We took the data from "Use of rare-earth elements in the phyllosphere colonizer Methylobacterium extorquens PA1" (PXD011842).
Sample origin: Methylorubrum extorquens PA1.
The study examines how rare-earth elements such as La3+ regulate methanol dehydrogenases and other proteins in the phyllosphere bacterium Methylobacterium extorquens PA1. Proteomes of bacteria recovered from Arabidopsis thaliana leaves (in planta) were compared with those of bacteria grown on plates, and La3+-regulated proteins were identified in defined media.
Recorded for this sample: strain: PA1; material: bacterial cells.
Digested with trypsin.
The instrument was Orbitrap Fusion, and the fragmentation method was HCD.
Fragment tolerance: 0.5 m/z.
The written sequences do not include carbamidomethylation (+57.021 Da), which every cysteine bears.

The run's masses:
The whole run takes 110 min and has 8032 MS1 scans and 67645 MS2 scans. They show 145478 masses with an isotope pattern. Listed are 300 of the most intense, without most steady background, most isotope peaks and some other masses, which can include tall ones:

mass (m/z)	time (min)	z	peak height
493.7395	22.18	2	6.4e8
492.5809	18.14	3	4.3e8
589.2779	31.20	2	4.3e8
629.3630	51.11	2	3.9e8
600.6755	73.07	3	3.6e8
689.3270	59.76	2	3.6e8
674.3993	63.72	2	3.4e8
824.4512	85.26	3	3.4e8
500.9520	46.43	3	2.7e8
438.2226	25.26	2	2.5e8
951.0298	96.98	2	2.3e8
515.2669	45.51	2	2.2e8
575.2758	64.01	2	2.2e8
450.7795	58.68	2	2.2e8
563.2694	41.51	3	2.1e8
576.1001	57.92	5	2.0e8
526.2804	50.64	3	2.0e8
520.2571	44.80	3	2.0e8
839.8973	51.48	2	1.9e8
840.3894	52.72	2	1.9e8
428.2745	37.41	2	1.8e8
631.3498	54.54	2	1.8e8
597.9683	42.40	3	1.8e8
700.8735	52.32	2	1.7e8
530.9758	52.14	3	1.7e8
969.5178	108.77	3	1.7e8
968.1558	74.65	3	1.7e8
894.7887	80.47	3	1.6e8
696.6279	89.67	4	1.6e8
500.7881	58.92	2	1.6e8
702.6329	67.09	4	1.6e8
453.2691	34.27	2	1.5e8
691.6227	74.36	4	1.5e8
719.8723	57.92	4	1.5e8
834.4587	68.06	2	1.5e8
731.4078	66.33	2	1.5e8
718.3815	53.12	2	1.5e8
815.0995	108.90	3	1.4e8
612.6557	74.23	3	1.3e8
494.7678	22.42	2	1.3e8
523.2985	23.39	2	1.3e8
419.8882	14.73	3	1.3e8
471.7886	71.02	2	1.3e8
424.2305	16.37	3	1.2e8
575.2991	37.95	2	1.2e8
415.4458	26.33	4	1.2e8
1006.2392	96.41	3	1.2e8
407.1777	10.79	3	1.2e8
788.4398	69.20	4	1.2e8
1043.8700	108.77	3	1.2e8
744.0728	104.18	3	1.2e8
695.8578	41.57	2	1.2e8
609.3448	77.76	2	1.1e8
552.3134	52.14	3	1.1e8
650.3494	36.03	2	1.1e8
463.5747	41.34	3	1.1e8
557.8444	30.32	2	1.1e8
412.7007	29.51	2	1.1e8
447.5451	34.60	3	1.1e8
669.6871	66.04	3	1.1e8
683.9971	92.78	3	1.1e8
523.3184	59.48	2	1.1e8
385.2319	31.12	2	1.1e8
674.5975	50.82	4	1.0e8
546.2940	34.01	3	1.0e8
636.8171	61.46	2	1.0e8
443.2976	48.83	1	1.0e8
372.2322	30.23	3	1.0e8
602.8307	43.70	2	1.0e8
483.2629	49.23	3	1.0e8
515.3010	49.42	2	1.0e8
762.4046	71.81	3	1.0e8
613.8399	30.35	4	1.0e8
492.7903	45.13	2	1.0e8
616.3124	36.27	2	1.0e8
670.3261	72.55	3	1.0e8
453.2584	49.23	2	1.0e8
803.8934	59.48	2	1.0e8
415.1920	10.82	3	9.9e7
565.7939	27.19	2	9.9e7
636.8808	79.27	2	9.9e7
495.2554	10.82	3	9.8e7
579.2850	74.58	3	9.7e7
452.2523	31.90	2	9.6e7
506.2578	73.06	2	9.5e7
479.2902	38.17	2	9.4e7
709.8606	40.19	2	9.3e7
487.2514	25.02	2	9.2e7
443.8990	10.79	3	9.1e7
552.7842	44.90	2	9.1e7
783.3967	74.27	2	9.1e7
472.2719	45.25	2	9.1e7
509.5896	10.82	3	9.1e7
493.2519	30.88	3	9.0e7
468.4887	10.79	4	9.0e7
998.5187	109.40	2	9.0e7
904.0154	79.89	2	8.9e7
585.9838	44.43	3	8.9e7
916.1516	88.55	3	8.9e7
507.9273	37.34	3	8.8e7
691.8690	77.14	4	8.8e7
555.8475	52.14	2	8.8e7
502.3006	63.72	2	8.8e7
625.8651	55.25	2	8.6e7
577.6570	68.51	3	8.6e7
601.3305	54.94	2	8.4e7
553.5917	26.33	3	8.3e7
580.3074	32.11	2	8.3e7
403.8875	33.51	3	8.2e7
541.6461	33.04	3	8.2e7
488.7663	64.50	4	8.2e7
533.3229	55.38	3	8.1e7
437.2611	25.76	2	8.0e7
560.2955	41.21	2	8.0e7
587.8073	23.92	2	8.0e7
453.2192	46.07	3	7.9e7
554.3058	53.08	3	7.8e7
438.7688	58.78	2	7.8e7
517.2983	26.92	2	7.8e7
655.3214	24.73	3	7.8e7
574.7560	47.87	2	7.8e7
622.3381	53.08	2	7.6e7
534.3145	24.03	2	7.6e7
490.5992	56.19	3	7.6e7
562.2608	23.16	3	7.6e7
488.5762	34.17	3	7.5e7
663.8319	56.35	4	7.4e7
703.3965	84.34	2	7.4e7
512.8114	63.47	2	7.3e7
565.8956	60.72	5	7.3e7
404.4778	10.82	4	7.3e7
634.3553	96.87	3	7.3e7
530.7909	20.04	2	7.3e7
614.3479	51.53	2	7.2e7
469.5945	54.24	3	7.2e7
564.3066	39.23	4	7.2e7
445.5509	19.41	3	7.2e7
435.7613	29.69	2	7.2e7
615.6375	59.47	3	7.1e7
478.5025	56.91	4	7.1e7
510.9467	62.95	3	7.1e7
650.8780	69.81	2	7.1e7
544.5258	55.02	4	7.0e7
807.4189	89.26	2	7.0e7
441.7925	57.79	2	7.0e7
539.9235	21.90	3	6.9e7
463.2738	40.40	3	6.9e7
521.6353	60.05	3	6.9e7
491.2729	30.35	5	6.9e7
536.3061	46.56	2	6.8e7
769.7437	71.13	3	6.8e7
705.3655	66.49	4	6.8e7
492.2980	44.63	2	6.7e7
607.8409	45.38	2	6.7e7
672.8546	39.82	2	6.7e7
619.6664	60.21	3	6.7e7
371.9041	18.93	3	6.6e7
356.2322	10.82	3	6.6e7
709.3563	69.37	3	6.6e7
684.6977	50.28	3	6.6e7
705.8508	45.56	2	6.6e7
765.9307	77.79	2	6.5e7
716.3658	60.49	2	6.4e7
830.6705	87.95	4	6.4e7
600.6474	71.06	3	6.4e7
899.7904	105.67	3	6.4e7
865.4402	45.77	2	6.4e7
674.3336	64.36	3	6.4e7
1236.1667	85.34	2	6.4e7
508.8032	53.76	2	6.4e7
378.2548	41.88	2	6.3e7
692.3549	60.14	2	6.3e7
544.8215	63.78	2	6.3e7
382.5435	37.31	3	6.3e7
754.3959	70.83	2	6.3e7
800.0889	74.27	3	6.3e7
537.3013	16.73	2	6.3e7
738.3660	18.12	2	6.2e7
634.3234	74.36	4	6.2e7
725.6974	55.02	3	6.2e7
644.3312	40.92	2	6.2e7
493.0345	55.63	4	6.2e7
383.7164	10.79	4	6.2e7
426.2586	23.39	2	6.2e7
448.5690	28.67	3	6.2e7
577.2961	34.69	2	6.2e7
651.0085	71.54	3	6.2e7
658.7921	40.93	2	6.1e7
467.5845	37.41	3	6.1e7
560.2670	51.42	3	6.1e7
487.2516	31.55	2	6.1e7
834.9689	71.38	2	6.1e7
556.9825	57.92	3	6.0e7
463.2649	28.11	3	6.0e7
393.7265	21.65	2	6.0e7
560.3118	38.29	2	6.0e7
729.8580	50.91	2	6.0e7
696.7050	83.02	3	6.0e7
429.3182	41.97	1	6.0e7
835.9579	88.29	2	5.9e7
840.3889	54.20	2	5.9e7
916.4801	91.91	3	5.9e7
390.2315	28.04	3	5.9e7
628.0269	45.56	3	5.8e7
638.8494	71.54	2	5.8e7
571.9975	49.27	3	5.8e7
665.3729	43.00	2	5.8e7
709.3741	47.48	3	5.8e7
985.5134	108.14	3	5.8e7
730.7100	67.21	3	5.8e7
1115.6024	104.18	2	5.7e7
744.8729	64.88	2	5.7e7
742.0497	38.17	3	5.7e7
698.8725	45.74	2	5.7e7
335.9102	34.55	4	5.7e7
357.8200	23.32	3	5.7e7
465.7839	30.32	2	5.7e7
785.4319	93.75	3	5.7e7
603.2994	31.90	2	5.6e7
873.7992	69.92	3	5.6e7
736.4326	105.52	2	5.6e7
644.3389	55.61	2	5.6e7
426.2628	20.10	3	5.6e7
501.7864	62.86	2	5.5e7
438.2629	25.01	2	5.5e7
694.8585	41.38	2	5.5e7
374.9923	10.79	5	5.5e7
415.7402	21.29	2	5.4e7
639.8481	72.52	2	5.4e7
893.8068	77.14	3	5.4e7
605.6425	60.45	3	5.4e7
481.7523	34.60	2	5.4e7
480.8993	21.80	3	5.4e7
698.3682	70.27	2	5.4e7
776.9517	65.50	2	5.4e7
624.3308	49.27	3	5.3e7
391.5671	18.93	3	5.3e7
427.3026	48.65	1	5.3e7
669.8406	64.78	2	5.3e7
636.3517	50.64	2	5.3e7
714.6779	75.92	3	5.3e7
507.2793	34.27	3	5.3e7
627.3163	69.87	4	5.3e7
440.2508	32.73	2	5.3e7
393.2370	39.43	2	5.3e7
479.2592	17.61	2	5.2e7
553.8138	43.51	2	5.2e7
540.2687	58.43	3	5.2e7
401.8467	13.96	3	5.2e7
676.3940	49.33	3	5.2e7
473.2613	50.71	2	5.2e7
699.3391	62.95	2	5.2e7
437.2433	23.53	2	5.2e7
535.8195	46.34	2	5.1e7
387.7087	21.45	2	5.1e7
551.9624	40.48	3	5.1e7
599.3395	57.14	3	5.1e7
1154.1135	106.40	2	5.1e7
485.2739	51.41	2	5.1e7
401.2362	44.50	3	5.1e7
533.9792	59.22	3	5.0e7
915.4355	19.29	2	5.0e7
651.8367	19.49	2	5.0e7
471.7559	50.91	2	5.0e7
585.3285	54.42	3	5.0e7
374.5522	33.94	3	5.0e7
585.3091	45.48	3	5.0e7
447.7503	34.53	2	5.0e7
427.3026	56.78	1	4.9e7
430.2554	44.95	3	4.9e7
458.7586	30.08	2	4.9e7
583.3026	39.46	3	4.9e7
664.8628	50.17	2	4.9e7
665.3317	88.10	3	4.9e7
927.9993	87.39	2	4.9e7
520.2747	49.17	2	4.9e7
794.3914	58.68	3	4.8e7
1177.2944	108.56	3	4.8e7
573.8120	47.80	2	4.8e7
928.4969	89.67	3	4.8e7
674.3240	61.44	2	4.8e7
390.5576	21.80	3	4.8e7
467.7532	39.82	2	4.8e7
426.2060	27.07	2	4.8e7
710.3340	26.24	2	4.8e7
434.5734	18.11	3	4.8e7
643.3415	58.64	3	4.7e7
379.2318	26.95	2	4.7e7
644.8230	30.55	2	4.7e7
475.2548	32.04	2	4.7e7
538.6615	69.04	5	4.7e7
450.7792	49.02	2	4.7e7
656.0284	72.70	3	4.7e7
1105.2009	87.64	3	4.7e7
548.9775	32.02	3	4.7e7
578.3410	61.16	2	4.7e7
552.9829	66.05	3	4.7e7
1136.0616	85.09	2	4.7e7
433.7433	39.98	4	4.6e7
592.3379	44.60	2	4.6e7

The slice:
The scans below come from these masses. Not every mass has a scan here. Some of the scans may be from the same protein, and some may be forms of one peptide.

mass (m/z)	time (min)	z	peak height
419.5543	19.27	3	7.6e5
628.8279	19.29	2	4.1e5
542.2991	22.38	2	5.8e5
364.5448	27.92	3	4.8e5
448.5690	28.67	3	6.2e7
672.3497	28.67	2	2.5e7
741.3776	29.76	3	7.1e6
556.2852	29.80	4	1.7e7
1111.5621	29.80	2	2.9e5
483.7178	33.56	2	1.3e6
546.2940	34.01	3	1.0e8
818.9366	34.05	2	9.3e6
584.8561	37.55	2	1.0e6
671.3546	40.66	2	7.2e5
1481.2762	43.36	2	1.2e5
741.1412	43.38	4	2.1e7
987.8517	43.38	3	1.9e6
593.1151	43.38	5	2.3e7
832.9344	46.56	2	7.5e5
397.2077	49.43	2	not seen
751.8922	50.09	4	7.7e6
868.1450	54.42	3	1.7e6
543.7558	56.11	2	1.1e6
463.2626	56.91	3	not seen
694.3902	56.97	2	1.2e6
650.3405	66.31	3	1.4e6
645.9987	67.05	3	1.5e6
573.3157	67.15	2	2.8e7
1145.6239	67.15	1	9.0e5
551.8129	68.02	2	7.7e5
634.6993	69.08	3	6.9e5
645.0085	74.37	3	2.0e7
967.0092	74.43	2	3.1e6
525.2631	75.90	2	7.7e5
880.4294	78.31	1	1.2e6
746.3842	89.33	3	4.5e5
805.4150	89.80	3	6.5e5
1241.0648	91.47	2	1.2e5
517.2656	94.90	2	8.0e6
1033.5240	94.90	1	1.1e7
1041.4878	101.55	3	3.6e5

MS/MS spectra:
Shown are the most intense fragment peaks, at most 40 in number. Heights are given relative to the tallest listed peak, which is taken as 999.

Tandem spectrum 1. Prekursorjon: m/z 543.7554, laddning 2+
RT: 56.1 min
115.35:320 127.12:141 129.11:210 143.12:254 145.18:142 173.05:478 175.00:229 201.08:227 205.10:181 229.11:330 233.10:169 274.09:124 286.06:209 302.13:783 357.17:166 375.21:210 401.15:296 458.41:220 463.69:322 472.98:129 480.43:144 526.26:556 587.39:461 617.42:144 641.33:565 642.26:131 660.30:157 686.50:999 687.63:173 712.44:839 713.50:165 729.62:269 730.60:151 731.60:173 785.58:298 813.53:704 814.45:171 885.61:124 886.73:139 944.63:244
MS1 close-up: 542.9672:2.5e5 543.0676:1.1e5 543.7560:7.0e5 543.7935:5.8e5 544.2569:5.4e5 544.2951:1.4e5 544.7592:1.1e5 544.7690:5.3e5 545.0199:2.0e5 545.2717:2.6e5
Best match: AAMTADGFFR
Estimated probability: 99%
From: Long-chain-fatty-acid--CoA ligase (KEC54_20595, A0AAX3WDN1, Methylorubrum extorquens)
Fragment ions: a2 at 115.35; b2 at 143.12; y1 at 175.00; b3 at 274.09; b4-H2O at 357.17; b4 at 375.21; y8 2+ at 472.98; y4 at 526.26; y5 at 641.33; y5 13C at 642.26; y6 at 712.44; y6 13C at 713.50; y7 at 813.53; y7 13C at 814.45; y8 at 944.63

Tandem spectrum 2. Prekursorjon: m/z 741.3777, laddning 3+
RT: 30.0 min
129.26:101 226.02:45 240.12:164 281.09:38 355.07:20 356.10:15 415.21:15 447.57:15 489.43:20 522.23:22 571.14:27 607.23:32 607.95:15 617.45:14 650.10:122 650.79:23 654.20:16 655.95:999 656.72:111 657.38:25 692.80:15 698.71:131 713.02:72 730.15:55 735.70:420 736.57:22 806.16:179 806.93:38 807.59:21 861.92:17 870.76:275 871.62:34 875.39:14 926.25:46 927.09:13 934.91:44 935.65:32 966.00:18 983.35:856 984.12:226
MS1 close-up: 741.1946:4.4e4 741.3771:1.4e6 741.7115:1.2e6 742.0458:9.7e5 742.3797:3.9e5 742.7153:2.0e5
Best match: EKPQEGEIVAVGPGARDEQGR
Estimated probability: 99%
From: Co-chaperonin GroES (groS, A0A2N9AI53, Methylorubrum extorquens)
Fragment ions: b2-H2O at 240.12; b3 at 355.07; y4 at 489.43; y10 2+ at 522.23; y11 2+ at 571.14; y19-H2O 3+ or y19-NH3 3+ at 650.10; y19 3+ at 655.95; y20 3+ at 698.71; y14 2+ at 713.02; p-H2O 3+ at 735.70; y16 2+ at 806.16; y17 2+ at 870.76; y19 2+ at 983.35

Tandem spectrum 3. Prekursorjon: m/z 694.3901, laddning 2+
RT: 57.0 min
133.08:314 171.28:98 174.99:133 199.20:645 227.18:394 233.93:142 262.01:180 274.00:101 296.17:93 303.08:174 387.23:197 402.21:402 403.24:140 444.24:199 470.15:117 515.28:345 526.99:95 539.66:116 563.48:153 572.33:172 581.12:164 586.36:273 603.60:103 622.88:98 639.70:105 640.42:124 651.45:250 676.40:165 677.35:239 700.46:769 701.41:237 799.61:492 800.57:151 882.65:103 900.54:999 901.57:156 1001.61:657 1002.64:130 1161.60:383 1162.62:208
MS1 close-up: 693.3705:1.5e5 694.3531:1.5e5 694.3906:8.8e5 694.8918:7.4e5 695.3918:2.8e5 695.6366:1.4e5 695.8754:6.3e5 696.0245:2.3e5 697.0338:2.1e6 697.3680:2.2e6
Best match: ILCTTVNALVQR
Estimated probability: 99%
From: Transcription-repair-coupling factor (mfd, A0AAX3WE50, Methylorubrum extorquens)
Fragment ions: y1 at 174.99; a2 at 199.20; b2 at 227.18; y2 at 303.08; b3 at 387.23; y3 at 402.21; y3 13C at 403.24; b4-H2O at 470.15; y4 at 515.28; y10-H2O 2+ or b5-NH3 at 572.33; y5 at 586.36; y6 at 700.46; y6 13C at 701.41; y7 at 799.61; y7 13C at 800.57; y8 at 900.54; y8 13C at 901.57; y9 at 1001.61; y9 13C at 1002.64; y10 at 1161.60; y10 13C at 1162.62

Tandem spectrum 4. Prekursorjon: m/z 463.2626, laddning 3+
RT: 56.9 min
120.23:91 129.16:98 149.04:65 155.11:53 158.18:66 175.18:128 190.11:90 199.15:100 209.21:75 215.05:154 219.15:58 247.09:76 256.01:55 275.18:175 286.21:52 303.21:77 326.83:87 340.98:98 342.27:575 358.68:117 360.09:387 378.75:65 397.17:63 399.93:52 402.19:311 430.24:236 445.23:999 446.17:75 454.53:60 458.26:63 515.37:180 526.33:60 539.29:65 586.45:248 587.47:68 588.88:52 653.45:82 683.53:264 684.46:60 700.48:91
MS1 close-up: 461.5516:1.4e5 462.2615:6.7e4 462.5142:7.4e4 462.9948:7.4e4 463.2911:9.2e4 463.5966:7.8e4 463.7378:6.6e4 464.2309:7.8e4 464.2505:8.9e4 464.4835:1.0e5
Same neutral mass as scan 3, at another charge and at about the same time. Recurring here: scan 3's y1, y2, y3, y4, y5 and y6.
Best match: ILCTTVNALVQR
Estimated probability: 99%
From: Transcription-repair-coupling factor (mfd, A0AAX3WE50, Methylorubrum extorquens)
Fragment ions: y1-NH3 at 158.18; y1 at 175.18; a2 at 199.15; b2-H2O at 209.21; y2-NH3 at 286.21; y2 at 303.21; y3 at 402.19; y4 at 515.37; y5 at 586.45; y5 13C at 587.47; y6 at 700.48

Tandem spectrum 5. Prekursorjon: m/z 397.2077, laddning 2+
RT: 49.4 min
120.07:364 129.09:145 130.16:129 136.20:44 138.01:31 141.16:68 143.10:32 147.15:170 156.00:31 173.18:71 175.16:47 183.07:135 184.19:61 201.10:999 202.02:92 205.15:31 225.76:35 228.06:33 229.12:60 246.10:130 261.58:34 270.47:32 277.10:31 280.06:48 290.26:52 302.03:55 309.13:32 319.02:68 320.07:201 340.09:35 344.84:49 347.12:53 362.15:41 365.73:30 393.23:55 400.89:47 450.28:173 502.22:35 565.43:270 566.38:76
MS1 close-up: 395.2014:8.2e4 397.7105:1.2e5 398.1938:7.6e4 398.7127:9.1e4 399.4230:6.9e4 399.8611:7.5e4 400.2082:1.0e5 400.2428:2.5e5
Best match: DLDGFVK
Estimated probability: 99%
From: Long-chain-fatty-acid--CoA ligase (KEC54_20595, A0AAX3WDN1, Methylorubrum extorquens)
Fragment ions: imm(F) at 120.07; y1-H2O at 129.09; y1 at 147.15; a2 at 201.10; y2 at 246.10; y3 at 393.23; y4 at 450.28; y5 at 565.43; y5 13C at 566.38

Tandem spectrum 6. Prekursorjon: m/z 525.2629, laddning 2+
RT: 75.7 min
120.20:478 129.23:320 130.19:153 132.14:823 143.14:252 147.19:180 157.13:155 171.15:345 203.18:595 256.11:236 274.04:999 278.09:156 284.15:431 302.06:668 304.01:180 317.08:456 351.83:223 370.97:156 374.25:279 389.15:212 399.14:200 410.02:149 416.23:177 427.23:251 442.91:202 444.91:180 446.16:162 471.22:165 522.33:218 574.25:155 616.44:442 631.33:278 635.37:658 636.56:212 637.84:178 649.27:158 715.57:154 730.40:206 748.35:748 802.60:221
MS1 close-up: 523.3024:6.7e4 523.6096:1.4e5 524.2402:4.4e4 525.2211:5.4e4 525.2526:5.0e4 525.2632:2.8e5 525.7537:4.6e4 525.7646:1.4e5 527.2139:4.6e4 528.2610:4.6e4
Best match: ESDIM[Oxidation]GVVAL
Estimated probability: 99%
From: Co-chaperonin GroES (groS, A0A2N9AI53, Methylorubrum extorquens)
Fragment ions: y1 at 132.14; y2 at 203.18; y3-H2O at 284.15; y3 at 302.06; a3 at 304.01; b4-H2O at 427.23; b5-H2O at 574.25; b6-H2O at 631.33; b6 at 649.27; b7-H2O at 730.40; b7 at 748.35

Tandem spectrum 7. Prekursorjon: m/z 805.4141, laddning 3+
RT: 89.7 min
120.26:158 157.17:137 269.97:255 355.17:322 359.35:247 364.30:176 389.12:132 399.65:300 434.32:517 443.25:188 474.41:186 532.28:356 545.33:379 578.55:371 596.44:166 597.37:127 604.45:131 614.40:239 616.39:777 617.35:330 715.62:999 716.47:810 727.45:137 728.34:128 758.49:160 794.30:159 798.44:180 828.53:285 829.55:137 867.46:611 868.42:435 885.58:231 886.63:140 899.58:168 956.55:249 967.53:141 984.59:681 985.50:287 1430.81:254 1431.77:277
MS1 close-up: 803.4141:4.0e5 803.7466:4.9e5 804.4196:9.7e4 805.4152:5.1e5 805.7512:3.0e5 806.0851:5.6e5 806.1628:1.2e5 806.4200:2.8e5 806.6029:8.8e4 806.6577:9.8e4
Best match: RGDSPTLASVPDGFDALVAADLAR
Estimated probability: 99%
From: Transcription-repair-coupling factor (mfd, A0AAX3WE50, Methylorubrum extorquens)
Fragment ions: imm(F) at 120.26; y1-H2O at 157.17; y3 at 359.35; b7 2+ at 364.30; b8 2+ at 399.65; b9 2+ at 443.25; y4 at 474.41; y5 at 545.33; b6-H2O at 596.44; b6 at 614.40; y6 at 616.39; y6 13C at 617.35; y7 at 715.62; b7 at 727.45; b15 2+ at 758.49; b16 2+ at 794.30; b8 at 798.44; y8 at 828.53; y8 13C at 829.55; b9-H2O at 867.46; b9-H2O 13C at 868.42; b9 at 885.58; b9 13C at 886.63; y9 at 899.58; a10 at 956.55; b10-NH3 at 967.53; b10 at 984.59; b10 13C at 985.50; y14 at 1430.81; y14 13C at 1431.77

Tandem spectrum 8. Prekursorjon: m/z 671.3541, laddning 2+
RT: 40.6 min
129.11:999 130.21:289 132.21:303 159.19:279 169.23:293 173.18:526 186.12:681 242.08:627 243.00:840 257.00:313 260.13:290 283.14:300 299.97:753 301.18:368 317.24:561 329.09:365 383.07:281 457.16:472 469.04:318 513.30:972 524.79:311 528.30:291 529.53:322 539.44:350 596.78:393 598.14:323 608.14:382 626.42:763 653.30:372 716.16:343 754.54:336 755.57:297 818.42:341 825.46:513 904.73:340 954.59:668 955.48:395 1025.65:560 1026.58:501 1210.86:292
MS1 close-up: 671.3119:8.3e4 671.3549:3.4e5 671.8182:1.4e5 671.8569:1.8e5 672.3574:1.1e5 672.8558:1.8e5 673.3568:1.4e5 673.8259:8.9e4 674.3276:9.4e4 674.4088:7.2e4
Best match: KTGPEIQAEAGQI
Estimated probability: 99%
From: Phosphatidylglycerol--prolipoprotein diacylglyceryl transferase (lgt, A0AAX3W9C5, Methylorubrum extorquens)
Fragment ions: y1 at 132.21; y2 at 260.13; y3 at 317.24; b5 at 513.30; b6 at 626.42; b7 at 754.54; b8 at 825.46; b9 at 954.59; b9 13C at 955.48; b10 at 1025.65; b12 at 1210.86

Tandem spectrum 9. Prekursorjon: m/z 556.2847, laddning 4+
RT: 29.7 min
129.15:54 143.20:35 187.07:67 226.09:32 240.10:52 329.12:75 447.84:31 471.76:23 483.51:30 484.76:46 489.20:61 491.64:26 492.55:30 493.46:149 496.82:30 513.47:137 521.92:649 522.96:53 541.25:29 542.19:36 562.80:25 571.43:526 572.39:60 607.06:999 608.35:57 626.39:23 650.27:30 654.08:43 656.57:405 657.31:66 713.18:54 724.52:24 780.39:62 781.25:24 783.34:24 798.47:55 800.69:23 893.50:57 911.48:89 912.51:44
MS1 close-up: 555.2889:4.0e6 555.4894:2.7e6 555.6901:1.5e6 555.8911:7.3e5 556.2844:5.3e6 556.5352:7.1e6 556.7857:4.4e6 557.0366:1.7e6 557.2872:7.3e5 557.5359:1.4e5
Same neutral mass as scan 2, at another charge and at about the same time. The peaks in common include that scan's y4, y10 2+, y11 2+ and y14 2+.
Best match: EKPQEGEIVAVGPGARDEQGR
Estimated probability: 90%
From: Co-chaperonin GroES (groS, A0A2N9AI53, Methylorubrum extorquens)
Fragment ions: b2-H2O at 240.10; y4 at 489.20; y9 2+ at 493.46; y10 2+ at 521.92; b10 2+ at 541.25; y11 2+ at 571.43; y12 2+ at 607.06; y13 2+ at 656.57; y14 2+ at 713.18; b7-H2O at 780.39; b7-H2O 13C at 781.25; b7 at 798.47; b8-H2O at 893.50; b8 at 911.48; b8 13C at 912.51

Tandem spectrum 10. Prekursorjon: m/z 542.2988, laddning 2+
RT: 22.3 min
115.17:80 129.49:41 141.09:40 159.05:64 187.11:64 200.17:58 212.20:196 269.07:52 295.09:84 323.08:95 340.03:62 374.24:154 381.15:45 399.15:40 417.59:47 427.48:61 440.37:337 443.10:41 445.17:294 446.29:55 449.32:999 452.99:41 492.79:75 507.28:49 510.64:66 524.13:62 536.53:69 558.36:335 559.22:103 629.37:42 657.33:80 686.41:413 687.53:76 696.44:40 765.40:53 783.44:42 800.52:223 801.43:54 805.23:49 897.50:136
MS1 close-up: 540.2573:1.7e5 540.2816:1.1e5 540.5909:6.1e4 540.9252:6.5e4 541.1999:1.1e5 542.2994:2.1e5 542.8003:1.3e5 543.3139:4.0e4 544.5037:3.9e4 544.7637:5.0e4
Best match: VSPNGAIAAQR
Estimated probability: 99%
From: Transcription-repair-coupling factor (mfd, A0AAX3WE50, Methylorubrum extorquens)
Fragment ions: a2 at 159.05; b2 at 187.11; y3 at 374.24; b4-NH3 at 381.15; y4 at 445.17; y4 13C at 446.29; y9 2+ at 449.32; y10 2+ at 492.79; y5 at 558.36; y5 13C at 559.22; y6 at 629.37; y7 at 686.41; y7 13C at 687.53; y8-NH3 at 783.44; y8 at 800.52; y8 13C at 801.43; y9 at 897.50

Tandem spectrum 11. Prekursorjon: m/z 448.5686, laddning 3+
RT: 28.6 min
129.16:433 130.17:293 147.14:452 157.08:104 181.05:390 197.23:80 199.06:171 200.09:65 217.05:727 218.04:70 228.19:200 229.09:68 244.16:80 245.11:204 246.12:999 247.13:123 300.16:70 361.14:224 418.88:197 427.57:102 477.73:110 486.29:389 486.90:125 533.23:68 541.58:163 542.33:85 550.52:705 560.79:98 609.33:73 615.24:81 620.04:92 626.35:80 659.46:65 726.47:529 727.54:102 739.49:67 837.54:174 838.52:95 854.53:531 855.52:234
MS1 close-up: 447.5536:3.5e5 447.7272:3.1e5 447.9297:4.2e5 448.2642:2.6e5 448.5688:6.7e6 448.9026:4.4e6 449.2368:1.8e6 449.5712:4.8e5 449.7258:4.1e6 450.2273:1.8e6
Best match: DEQGRVNALDVK
Estimated probability: 99%
From: Co-chaperonin GroES (groS, A0A2N9AI53, Methylorubrum extorquens)
Fragment ions: y1-H2O at 129.16; y1 at 147.14; y3 2+ at 181.05; a2 at 217.05; y2-H2O at 228.19; b2 at 245.11; y2 at 246.12; y3 at 361.14; y9 2+ at 486.29; y10 2+ at 550.52; y11 2+ at 615.24; y6 at 659.46

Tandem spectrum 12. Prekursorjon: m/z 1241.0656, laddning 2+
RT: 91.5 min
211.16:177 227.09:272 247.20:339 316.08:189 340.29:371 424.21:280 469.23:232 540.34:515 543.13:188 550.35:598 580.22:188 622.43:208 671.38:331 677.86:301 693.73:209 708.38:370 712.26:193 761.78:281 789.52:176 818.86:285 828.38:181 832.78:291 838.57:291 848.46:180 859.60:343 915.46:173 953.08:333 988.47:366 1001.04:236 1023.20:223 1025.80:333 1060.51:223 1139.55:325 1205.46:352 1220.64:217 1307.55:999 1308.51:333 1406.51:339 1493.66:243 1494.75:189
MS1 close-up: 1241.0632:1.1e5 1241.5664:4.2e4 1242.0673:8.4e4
Best match: FVAPEIEAMSVPAWDCQPYDR
Estimated probability: 99%
From: Transcription-repair-coupling factor (mfd, A0AAX3WE50, Methylorubrum extorquens)
Fragment ions: b2 at 247.20; y4 at 550.35; y6 at 838.57; y14 2+ at 848.46; b9 at 988.47; y8 at 1139.55; y10 at 1307.55; y10 13C at 1308.51; y11 at 1406.51; y12 at 1493.66; y12 13C at 1494.75

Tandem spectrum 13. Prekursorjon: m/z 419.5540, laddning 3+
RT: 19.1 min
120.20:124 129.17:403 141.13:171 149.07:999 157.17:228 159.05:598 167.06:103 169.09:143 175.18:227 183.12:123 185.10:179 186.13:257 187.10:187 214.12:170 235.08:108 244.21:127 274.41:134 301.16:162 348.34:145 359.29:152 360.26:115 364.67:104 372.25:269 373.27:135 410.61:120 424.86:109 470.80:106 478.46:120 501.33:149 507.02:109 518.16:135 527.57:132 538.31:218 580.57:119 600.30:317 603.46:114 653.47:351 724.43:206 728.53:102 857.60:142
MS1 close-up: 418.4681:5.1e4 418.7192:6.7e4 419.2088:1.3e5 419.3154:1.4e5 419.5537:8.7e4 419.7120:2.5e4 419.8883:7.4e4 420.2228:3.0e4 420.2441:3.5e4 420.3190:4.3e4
Best match: DANVEKVEAGPK
Estimated probability: 99%
From: Transcription-repair-coupling factor (mfd, A0AAX3WE50, Methylorubrum extorquens)
Fragment ions: y1-H2O at 129.17; a2 at 159.05; b2-H2O at 169.09; y2 at 244.21; b3 or y3 at 301.16; y7 2+ at 364.67; y4 at 372.25; y5 at 501.33; y6 at 600.30; y7 at 728.53; y8 at 857.60

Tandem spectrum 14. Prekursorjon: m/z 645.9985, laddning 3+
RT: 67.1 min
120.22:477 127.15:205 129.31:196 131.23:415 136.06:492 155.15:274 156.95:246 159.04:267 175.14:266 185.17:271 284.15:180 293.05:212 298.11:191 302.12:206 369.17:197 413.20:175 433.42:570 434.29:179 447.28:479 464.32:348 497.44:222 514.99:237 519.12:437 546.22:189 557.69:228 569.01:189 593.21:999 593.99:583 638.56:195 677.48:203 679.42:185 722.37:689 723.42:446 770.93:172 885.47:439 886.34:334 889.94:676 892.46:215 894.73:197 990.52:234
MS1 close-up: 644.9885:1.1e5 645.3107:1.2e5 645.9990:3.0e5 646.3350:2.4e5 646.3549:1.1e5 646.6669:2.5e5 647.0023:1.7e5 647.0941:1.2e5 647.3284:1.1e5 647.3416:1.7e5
Best match: SAPSLKAPEGLYEEFAAR
Estimated probability: 90%
From: Transcription-repair-coupling factor (mfd, A0AAX3WE50, Methylorubrum extorquens)
Fragment ions: imm(F) at 120.22; a2 at 131.23; imm(Y) at 136.06; b2 at 159.04; y1 at 175.14; y4-NH3 at 447.28; y4 at 464.32; y5 or y10 2+ at 593.21; y6 at 722.37; y7 at 885.47; y16 2+ at 889.94

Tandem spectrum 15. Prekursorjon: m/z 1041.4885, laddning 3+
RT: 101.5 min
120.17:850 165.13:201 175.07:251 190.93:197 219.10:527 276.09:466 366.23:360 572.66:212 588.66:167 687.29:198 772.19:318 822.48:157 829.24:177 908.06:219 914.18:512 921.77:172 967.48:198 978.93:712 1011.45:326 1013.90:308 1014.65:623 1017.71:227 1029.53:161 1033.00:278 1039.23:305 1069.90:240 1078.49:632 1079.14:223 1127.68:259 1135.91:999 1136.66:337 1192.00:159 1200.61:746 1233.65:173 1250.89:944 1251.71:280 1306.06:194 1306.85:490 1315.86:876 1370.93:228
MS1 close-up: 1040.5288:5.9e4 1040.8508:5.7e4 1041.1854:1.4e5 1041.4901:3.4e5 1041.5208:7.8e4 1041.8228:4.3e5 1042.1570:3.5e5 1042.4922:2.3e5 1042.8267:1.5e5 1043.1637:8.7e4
Best match: FAFQETEDQANAIDAVLDDLNAGRPMDR
Estimated probability: 99%
From: Transcription-repair-coupling factor (mfd, A0AAX3WE50, Methylorubrum extorquens)
Fragment ions: imm(F) at 120.17; y1 at 175.07; a2 at 190.93; b2 at 219.10; b3 at 366.23; y10 2+ at 572.66; y12 2+ at 687.29; y14 2+ at 772.19; y15 2+ at 829.24; y17 2+ at 921.77; y18 2+ at 978.93; y19 2+ at 1013.90; y9 at 1029.53; y20 2+ or b9-H2O at 1078.49; y21 2+ at 1135.91; y23 2+ at 1250.89; y24-H2O 2+ at 1306.06

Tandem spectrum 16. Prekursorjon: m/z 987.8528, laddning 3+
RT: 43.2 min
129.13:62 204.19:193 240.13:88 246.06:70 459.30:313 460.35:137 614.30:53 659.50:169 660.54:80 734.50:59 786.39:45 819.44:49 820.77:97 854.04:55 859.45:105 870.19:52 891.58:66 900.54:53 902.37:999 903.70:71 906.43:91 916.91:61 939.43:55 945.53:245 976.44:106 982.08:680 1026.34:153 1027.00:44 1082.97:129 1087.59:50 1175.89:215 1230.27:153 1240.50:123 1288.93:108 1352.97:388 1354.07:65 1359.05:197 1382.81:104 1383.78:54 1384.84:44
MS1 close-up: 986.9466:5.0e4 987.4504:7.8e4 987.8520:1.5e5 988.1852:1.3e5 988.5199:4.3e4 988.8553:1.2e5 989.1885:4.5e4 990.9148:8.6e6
Against scan 2, the neutral mass is about 739.43 Da heavier. Moved by the same mass, divided by the ion's charge: that scan's y10 2+ to 891.58 (y17 2+ here), y14 2+ to 1082.97 (y21 2+ here), y16 2+ to 1175.89 (y23 2+ here), y17 2+ to 1240.50 (y24 2+ here), y19 2+ to 1352.97 (y26 2+ here).
Best match: EKPQEGEIVAVGPGARDEQGRVNALDVK
Estimated probability: 90%
From: Co-chaperonin GroES (groS, A0A2N9AI53, Methylorubrum extorquens)
Fragment ions: y1-H2O at 129.13; b2-H2O at 240.13; y2 at 246.06; y6 at 659.50; y6 13C at 660.54; y14 2+ at 786.39; y16-H2O 2+ at 854.04; y17 2+ at 891.58; y26 3+ at 902.37; b26 3+ at 906.43; y19 2+ at 976.44; p-H2O 3+ at 982.08; y20 2+ at 1026.34; y21 2+ at 1082.97; y23 2+ at 1175.89; y24 2+ at 1240.50; y26 2+ at 1352.97; b26 2+ at 1359.05

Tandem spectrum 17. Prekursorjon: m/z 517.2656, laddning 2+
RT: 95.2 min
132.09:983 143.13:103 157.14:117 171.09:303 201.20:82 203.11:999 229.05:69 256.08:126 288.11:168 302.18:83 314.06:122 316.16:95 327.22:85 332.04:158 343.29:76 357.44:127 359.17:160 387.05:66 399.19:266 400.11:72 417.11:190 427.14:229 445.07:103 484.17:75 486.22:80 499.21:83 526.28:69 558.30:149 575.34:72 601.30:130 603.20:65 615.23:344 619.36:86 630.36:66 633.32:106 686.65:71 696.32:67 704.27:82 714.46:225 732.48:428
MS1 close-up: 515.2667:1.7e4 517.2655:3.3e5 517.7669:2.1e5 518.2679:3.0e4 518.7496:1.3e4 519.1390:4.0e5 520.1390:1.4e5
Against scan 6, the neutral mass is about 15.99 Da lighter. Shared peaks include that scan's y1, y2 and y3. Moved by the same mass: that scan's b6 to 633.32, b7 to 732.48.
Best match: ESDIMGVVAL
Estimated probability: 99%
From: Co-chaperonin GroES (groS, A0A2N9AI53, Methylorubrum extorquens)
Fragment ions: y1 at 132.09; y2 at 203.11; y3 at 302.18; b3-H2O at 314.06; b3 at 332.04; a4 at 417.11; b4-H2O at 427.14; b4 at 445.07; b5-H2O at 558.30; b6-H2O at 615.23; b6 at 633.32; b7 at 732.48

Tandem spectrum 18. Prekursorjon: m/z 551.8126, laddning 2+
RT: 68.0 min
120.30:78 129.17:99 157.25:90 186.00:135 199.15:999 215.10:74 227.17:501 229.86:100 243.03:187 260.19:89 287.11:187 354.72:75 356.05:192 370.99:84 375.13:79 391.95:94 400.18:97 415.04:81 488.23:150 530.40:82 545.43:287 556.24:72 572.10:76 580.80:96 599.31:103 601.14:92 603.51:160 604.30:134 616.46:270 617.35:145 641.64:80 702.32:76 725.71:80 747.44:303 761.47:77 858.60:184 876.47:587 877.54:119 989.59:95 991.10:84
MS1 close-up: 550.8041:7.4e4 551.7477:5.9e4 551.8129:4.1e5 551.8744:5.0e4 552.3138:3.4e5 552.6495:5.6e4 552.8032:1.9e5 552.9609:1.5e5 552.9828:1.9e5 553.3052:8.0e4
Best match: ILEMAGDLIK
Estimated probability: 99%
From: Transcription-repair-coupling factor (mfd, A0AAX3WE50, Methylorubrum extorquens)
Fragment ions: y1-H2O at 129.17; a2 at 199.15; b2 at 227.17; y2 at 260.19; b3 at 356.05; y4 at 488.23; y5 at 545.43; y6-NH3 at 599.31; y6 at 616.46; y6 13C at 617.35; a7 at 702.32; y7 at 747.44; y8 at 876.47; y8 13C at 877.54; y9 at 989.59

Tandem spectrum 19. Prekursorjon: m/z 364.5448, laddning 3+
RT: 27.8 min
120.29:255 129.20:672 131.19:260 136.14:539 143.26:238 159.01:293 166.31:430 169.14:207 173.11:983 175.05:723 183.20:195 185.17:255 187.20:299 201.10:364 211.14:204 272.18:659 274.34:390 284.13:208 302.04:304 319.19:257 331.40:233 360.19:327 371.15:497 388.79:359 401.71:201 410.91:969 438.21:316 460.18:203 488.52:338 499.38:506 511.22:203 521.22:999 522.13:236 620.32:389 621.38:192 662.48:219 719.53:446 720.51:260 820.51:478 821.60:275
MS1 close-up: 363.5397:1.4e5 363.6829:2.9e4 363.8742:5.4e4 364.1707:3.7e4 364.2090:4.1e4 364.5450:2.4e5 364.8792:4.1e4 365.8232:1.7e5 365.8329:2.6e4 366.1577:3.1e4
Best match: ASLTGYKVPR
Estimated probability: 99%
From: Long-chain-fatty-acid--CoA ligase (KEC54_20595, A0AAX3WDN1, Methylorubrum extorquens)
Fragment ions: a2 at 131.19; imm(Y) at 136.14; b2 at 159.01; y1 at 175.05; b4 2+ at 187.20; y2 or b3 at 272.18; y7 3+ at 274.34; y6 2+ at 360.19; y3 at 371.15; b8-H2O 2+ or y7-H2O 2+ at 401.71; y7 2+ or b8 2+ at 410.91; y4 at 499.38; y9 2+ at 511.22; y5 at 662.48; y6 at 719.53; y6 13C at 720.51; y7 or b8 at 820.51

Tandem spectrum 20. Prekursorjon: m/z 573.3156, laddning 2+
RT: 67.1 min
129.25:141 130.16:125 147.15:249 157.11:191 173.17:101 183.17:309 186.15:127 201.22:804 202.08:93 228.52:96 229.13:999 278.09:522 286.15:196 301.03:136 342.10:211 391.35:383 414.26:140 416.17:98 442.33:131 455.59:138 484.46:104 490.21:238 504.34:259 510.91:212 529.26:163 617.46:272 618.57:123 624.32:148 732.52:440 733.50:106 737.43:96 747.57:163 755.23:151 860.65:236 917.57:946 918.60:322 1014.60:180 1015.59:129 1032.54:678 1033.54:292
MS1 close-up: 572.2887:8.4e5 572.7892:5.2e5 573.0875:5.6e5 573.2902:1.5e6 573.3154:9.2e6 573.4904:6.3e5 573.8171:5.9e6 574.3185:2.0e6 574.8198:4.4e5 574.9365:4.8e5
Best match: IDGQDLLIMK
Estimated probability: 99%
From: Co-chaperonin GroES (groS, A0A2N9AI53, Methylorubrum extorquens)
Fragment ions: y1 at 147.15; a2 at 201.22; b2 at 229.13; y2 at 278.09; b3 at 286.15; y3 at 391.35; b4 at 414.26; y4 at 504.34; b5 at 529.26; y5 at 617.46; y5 13C at 618.57; b6-H2O at 624.32; y6 at 732.52; y6 13C at 733.50; b7-H2O at 737.43; y7 at 860.65; y8 at 917.57; y8 13C at 918.60; y9-H2O at 1014.60; y9 at 1032.54; y9 13C at 1033.54

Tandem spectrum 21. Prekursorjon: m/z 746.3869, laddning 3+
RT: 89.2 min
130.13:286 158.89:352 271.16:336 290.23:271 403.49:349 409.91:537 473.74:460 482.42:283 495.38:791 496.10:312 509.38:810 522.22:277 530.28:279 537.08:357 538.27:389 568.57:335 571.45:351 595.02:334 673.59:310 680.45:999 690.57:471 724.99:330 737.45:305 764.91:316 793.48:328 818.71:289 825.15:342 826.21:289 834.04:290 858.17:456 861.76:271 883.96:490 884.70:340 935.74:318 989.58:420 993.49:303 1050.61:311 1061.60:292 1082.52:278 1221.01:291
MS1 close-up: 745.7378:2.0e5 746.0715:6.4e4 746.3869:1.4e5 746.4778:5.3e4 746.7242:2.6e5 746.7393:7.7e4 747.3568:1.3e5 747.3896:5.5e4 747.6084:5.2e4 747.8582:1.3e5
Best match: YREVGAAAQAVAAWLAANGYGK
Estimated probability: 90%
From: Long-chain-fatty-acid--CoA ligase (KEC54_20595, A0AAX3WDN1, Methylorubrum extorquens)
Fragment ions: y1-NH3 at 130.13; imm(W) at 158.89; b8 2+ at 409.91; b9 2+ at 473.74; b10 2+ at 509.38; b4-H2O at 530.28; y5 at 538.27; y7 at 680.45; y8 at 793.48; b8 at 818.71; y10 at 1050.61

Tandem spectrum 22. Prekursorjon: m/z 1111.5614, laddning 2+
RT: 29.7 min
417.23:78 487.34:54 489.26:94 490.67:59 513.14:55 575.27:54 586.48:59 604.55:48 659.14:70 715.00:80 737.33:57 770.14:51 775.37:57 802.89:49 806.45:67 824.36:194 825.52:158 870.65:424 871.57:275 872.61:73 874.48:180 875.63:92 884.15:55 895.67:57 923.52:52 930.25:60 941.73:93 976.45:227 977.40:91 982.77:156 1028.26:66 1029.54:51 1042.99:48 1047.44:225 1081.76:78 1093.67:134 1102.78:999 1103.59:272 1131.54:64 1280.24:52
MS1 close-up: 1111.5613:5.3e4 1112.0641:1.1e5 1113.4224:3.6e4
Best match: EKPQEGEIVAVGPGARDEQGR
Estimated probability: 90%
From: Co-chaperonin GroES (groS, A0A2N9AI53, Methylorubrum extorquens)
Fragment ions: y4 at 489.26; y17 2+ at 870.65; y20 2+ at 1047.44; b10 at 1081.76; p-H2O 2+ at 1102.78

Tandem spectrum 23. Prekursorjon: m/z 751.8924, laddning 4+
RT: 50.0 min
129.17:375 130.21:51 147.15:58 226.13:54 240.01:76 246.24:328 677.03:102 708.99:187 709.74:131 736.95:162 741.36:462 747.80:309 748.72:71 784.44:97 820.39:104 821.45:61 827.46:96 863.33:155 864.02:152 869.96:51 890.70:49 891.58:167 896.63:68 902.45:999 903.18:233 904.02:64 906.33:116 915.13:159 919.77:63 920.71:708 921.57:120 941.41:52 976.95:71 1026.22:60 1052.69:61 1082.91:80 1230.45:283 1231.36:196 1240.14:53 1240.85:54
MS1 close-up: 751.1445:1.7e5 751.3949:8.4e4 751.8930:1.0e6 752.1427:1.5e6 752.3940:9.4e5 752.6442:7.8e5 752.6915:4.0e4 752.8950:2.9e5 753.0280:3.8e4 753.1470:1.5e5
Best match: EK[Carbamyl]PQEGEIVAVGPGARDEQGRVNALDVK
Estimated probability: 20%
Next best: [Carbamyl]-EKPQEGEIVAVGPGARDEQGRVNALDVK (20%)
These differ only in where the modification sits.
From: Co-chaperonin GroES (groS, A0A2N9AI53, Methylorubrum extorquens), if the peptide is right
Fragment ions (first sequence): y1-H2O at 129.17; y1 at 147.15; y2 at 246.24; b14-H2O 2+ at 708.99; y7-NH3 at 741.36; p-H2O 4+ at 747.80; y23 3+ at 784.44; y24 3+ at 827.46; y16 2+ at 863.33; y25-H2O 3+ at 864.02; y25 3+ at 869.96; y17 2+ at 891.58; y26 3+ at 902.45; b26 3+ at 920.71; y18 2+ at 941.41; y19 2+ at 976.95; y20 2+ at 1026.22; y21 2+ at 1082.91; b23 2+ at 1230.45; y24 2+ at 1240.14

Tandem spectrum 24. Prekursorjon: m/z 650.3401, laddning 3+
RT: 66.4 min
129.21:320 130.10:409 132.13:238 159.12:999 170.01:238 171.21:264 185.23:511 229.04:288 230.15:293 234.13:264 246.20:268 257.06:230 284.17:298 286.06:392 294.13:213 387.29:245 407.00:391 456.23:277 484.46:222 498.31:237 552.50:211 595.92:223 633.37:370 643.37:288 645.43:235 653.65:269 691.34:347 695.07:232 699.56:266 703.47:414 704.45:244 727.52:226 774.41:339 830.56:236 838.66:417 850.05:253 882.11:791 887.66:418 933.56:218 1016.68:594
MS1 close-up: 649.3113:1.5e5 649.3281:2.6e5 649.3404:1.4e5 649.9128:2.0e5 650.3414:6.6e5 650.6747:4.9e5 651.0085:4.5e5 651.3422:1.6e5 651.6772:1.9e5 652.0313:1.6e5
Best match: WSGTEVKIDGQDLLIM[Oxidation]K
Estimated probability: 99%
From: Co-chaperonin GroES (groS, A0A2N9AI53, Methylorubrum extorquens)
Fragment ions: y1-H2O at 129.21; imm(W) at 159.12; a2 at 246.20; y2 at 294.13; y3 at 407.00; y5 at 633.37; y11 2+ at 645.43; y12 2+ at 695.07; y15 2+ at 838.66; y16 2+ at 882.11; y8 at 933.56; b9 at 1016.68

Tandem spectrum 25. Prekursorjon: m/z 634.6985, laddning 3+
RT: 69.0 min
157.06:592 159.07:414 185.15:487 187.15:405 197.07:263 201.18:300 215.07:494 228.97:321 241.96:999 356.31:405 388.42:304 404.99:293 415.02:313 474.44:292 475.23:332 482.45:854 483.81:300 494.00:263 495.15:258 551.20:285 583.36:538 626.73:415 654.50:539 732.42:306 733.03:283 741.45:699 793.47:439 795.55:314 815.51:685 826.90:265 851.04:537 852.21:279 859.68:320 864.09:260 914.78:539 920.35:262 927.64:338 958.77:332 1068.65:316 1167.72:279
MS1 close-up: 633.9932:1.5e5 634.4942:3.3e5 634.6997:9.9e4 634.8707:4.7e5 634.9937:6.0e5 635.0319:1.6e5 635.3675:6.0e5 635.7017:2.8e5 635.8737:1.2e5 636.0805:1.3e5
Best match: ALQADVHVLTLSATPIPR
Estimated probability: 99%
From: Transcription-repair-coupling factor (mfd, A0AAX3WE50, Methylorubrum extorquens)
Fragment ions: a2 or y1-H2O at 157.06; b2 at 185.15; b9 2+ at 474.44; y4 at 482.45; y5 at 583.36; y6 at 654.50; y7 at 741.45; y15 2+ at 795.55; y16 2+ at 859.68; y10 at 1068.65; y11 at 1167.72

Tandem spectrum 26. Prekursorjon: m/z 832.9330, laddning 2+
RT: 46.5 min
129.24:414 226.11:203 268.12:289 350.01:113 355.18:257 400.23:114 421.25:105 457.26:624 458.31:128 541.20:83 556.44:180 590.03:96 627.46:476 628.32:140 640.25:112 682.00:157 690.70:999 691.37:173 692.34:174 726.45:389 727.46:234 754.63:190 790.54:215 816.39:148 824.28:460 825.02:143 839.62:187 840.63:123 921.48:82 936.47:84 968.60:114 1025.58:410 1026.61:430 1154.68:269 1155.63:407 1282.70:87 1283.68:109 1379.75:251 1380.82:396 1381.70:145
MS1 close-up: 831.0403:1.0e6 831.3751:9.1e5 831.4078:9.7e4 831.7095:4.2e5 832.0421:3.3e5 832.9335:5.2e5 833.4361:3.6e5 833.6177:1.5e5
Best match: [Formyl]-EKPQEGEIVAVGPGAR
Estimated probability: 85%
From: Co-chaperonin GroES (groS, A0A2N9AI53, Methylorubrum extorquens)
Fragment ions: b2-H2O at 268.12; a3 at 355.18; y4 at 400.23; y5 at 457.26; y5 13C at 458.31; y6 at 556.44; y7 at 627.46; y7 13C at 628.32; b5 at 640.25; y14 2+ at 690.70; y8 at 726.45; y8 13C at 727.46; y15 2+ at 754.63; p-H2O 2+ at 824.28; y9 at 839.62; y9 13C at 840.63; b8-H2O at 921.48; y10 at 968.60; y11 at 1025.58; y12 at 1154.68; y13 at 1282.70; y14 at 1379.75

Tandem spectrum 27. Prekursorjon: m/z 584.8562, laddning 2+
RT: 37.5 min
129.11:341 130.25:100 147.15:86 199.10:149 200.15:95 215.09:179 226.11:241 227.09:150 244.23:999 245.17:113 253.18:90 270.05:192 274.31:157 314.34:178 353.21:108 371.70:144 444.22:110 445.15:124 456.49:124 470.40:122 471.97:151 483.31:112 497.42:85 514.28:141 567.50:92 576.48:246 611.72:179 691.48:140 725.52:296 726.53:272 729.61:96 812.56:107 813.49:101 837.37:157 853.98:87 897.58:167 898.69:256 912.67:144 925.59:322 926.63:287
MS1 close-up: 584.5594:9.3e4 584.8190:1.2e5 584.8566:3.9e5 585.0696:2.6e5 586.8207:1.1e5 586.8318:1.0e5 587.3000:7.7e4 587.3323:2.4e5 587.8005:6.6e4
Best match: RIVIQDSLPK
Estimated probability: 98%
From: Long-chain-fatty-acid--CoA ligase (KEC54_20595, A0AAX3WDN1, Methylorubrum extorquens)
Fragment ions: a1 at 129.11; y1 at 147.15; y2-H2O at 226.11; y2 at 244.23; b2-NH3 at 253.18; b2 at 270.05; y4 at 444.22; b6 at 725.52; b7 at 812.56; b8 at 925.59

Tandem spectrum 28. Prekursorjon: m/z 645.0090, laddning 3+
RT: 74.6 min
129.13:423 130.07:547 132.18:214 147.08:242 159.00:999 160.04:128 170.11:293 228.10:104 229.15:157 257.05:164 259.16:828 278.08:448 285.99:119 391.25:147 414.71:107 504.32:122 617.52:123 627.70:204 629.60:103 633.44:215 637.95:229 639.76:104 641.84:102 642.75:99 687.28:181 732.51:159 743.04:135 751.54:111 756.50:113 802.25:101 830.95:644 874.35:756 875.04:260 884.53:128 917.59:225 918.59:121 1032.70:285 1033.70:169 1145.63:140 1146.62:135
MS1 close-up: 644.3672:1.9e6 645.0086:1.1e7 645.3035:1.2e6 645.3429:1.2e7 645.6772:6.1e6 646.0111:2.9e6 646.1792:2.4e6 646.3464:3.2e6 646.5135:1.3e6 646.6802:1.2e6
Compared with scan 24, the neutral mass is about 15.99 Da lighter. Shifted by that mass, divided by the ion's charge: that scan's y2 to 278.08, y3 to 391.25, y5 to 617.52, y8 to 917.59, y12 2+ to 687.28.
Best match: WSGTEVKIDGQDLLIMK
Estimated probability: 99%
From: Co-chaperonin GroES (groS, A0A2N9AI53, Methylorubrum extorquens)
Fragment ions: y1-H2O at 129.13; y1-NH3 at 130.07; y1 at 147.08; imm(W) at 159.00; y2 at 278.08; y3 at 391.25; y4 at 504.32; y5 at 617.52; y12 2+ at 687.28; y6 at 732.51; y13 2+ at 751.54; y14 2+ at 802.25; y16 2+ at 874.35; y8 at 917.59; y8 13C at 918.59; y9 at 1032.70; y9 13C at 1033.70; y10 at 1145.63

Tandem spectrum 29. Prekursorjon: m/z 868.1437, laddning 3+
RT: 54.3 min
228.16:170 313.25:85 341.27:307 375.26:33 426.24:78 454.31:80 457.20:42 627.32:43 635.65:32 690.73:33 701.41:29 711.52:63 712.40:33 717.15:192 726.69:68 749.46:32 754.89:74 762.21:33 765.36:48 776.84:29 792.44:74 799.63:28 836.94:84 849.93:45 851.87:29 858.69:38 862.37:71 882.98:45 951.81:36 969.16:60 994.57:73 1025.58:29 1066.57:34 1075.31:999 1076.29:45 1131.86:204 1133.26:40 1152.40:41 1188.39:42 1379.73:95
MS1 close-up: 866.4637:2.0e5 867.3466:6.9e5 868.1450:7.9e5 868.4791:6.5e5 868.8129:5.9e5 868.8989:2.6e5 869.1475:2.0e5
Against scan 26, this peptide measures about 937.56 Da heavier. The peaks in common include that scan's y5, y7, y11 and y14.
Best match: GGIIIPDTAKEKPQEGEIVAVGPGAR
Estimated probability: 90%
From: Co-chaperonin GroES (groS, A0A2N9AI53, Methylorubrum extorquens)
Fragment ions: b3 at 228.16; a4 at 313.25; b4 at 341.27; b5 at 454.31; y5 at 457.20; y7 at 627.32; y21 3+ at 717.15; b8-H2O at 749.46; y19 2+ at 969.16; y11 at 1025.58; y21 2+ at 1075.31; y22 2+ at 1131.86; y23 2+ at 1188.39; y14 at 1379.73

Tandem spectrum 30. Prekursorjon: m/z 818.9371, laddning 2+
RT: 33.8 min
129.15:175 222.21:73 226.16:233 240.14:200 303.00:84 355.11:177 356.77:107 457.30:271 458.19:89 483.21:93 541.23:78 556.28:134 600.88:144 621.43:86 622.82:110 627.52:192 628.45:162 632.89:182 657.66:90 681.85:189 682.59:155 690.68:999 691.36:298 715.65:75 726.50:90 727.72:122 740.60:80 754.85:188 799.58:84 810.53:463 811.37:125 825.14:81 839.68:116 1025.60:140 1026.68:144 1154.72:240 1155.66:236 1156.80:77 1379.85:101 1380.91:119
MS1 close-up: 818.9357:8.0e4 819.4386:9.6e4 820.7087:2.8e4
Compared with scan 26, this peptide measures about 27.99 Da lighter. Shared peaks include that scan's y7, y8, y9, y11, y12, y14, y14 2+ and y15 2+.
Best match: EKPQEGEIVAVGPGAR
Estimated probability: 99%
From: Co-chaperonin GroES (groS, A0A2N9AI53, Methylorubrum extorquens)
Fragment ions: b2-H2O at 240.14; y3 at 303.00; b3 at 355.11; y5 at 457.30; y5 13C at 458.19; b4 at 483.21; b10 2+ at 541.23; y6 at 556.28; y7 at 627.52; y13-H2O 2+ at 632.89; y14 2+ at 690.68; y8 at 726.50; y15 2+ at 754.85; y9 at 839.68; y11 at 1025.60; y12 at 1154.72; y14 at 1379.85

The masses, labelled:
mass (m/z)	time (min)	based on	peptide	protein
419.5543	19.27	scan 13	DANVEKVEAGPK	mfd
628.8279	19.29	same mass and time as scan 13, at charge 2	DANVEKVEAGPK	mfd
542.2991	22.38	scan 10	VSPNGAIAAQR	mfd
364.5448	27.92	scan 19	ASLTGYKVPR	Long-chain-fatty-acid--CoA ligase (A0AAX3WDN1)
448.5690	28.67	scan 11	DEQGRVNALDVK	groS
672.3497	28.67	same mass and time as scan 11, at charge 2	DEQGRVNALDVK	groS
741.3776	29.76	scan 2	EKPQEGEIVAVGPGARDEQGR	groS
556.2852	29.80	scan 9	EKPQEGEIVAVGPGARDEQGR	groS
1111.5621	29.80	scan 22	EKPQEGEIVAVGPGARDEQGR	groS
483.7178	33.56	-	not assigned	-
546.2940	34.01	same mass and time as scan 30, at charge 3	EKPQEGEIVAVGPGAR	groS
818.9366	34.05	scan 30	EKPQEGEIVAVGPGAR	groS
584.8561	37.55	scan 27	RIVIQDSLPK	Long-chain-fatty-acid--CoA ligase (A0AAX3WDN1)
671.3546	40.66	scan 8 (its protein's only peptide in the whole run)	KTGPEIQAEAGQI	lgt (rests on one peptide)
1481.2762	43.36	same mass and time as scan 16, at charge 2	EKPQEGEIVAVGPGARDEQGRVNALDVK	groS
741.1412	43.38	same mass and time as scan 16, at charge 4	EKPQEGEIVAVGPGARDEQGRVNALDVK	groS
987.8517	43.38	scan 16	EKPQEGEIVAVGPGARDEQGRVNALDVK	groS
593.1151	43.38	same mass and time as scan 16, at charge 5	EKPQEGEIVAVGPGARDEQGRVNALDVK	groS
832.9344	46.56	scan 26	[Formyl]-EKPQEGEIVAVGPGAR	groS
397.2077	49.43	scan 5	DLDGFVK	Long-chain-fatty-acid--CoA ligase (A0AAX3WDN1)
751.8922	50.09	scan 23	EK[Carbamyl]PQEGEIVAVGPGARDEQGRVNALDVK (only a guess)	groS, if the peptide is right
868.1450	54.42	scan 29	GGIIIPDTAKEKPQEGEIVAVGPGAR	groS
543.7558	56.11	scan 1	AAMTADGFFR	Long-chain-fatty-acid--CoA ligase (A0AAX3WDN1)
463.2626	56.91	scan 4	ILCTTVNALVQR	mfd
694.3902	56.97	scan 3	ILCTTVNALVQR	mfd
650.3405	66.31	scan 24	WSGTEVKIDGQDLLIM[Oxidation]K	groS
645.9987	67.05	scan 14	SAPSLKAPEGLYEEFAAR	mfd
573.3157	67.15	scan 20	IDGQDLLIMK	groS
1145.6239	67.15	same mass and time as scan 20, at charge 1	IDGQDLLIMK	groS
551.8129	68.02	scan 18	ILEMAGDLIK	mfd
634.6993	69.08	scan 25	ALQADVHVLTLSATPIPR	mfd
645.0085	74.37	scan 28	WSGTEVKIDGQDLLIMK	groS
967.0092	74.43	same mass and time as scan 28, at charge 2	WSGTEVKIDGQDLLIMK	groS
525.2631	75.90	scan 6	ESDIM[Oxidation]GVVAL	groS
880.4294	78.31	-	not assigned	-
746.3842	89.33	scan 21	YREVGAAAQAVAAWLAANGYGK	Long-chain-fatty-acid--CoA ligase (A0AAX3WDN1)
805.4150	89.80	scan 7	RGDSPTLASVPDGFDALVAADLAR	mfd
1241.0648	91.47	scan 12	FVAPEIEAMSVPAWDCQPYDR	mfd
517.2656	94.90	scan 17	ESDIMGVVAL	groS
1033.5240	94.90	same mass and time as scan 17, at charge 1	ESDIMGVVAL	groS
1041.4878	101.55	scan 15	FAFQETEDQANAIDAVLDDLNAGRPMDR	mfd

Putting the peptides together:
- Scans 1, 5, 19, 21 and 27: 5 peptides of Long-chain-fatty-acid--CoA ligase (KEC54_20595, A0AAX3WDN1, Methylorubrum extorquens). These scans cover residues 57-78, 307-313, 447-456 and 540-559 of its 578 residues.
- Scans 2, 6, 9, 11, 16, 17, 20, 22, 24, 26, 28, 29 and 30: 8 peptides of Co-chaperonin GroES (groS, A0A2N9AI53, Methylorubrum extorquens). These scans cover residues 44-81 and 91-117 of its 117 residues. Scan 23 may belong here too.
- Scans 3, 4, 7, 10, 12, 13, 14, 15, 18 and 25: 9 peptides of Transcription-repair-coupling factor (mfd, A0AAX3WE50, Methylorubrum extorquens). These scans cover residues 35-58, 89-120, 139-150, 606-615, 624-669, 789-806 and 1115-1126 of its 1196 residues.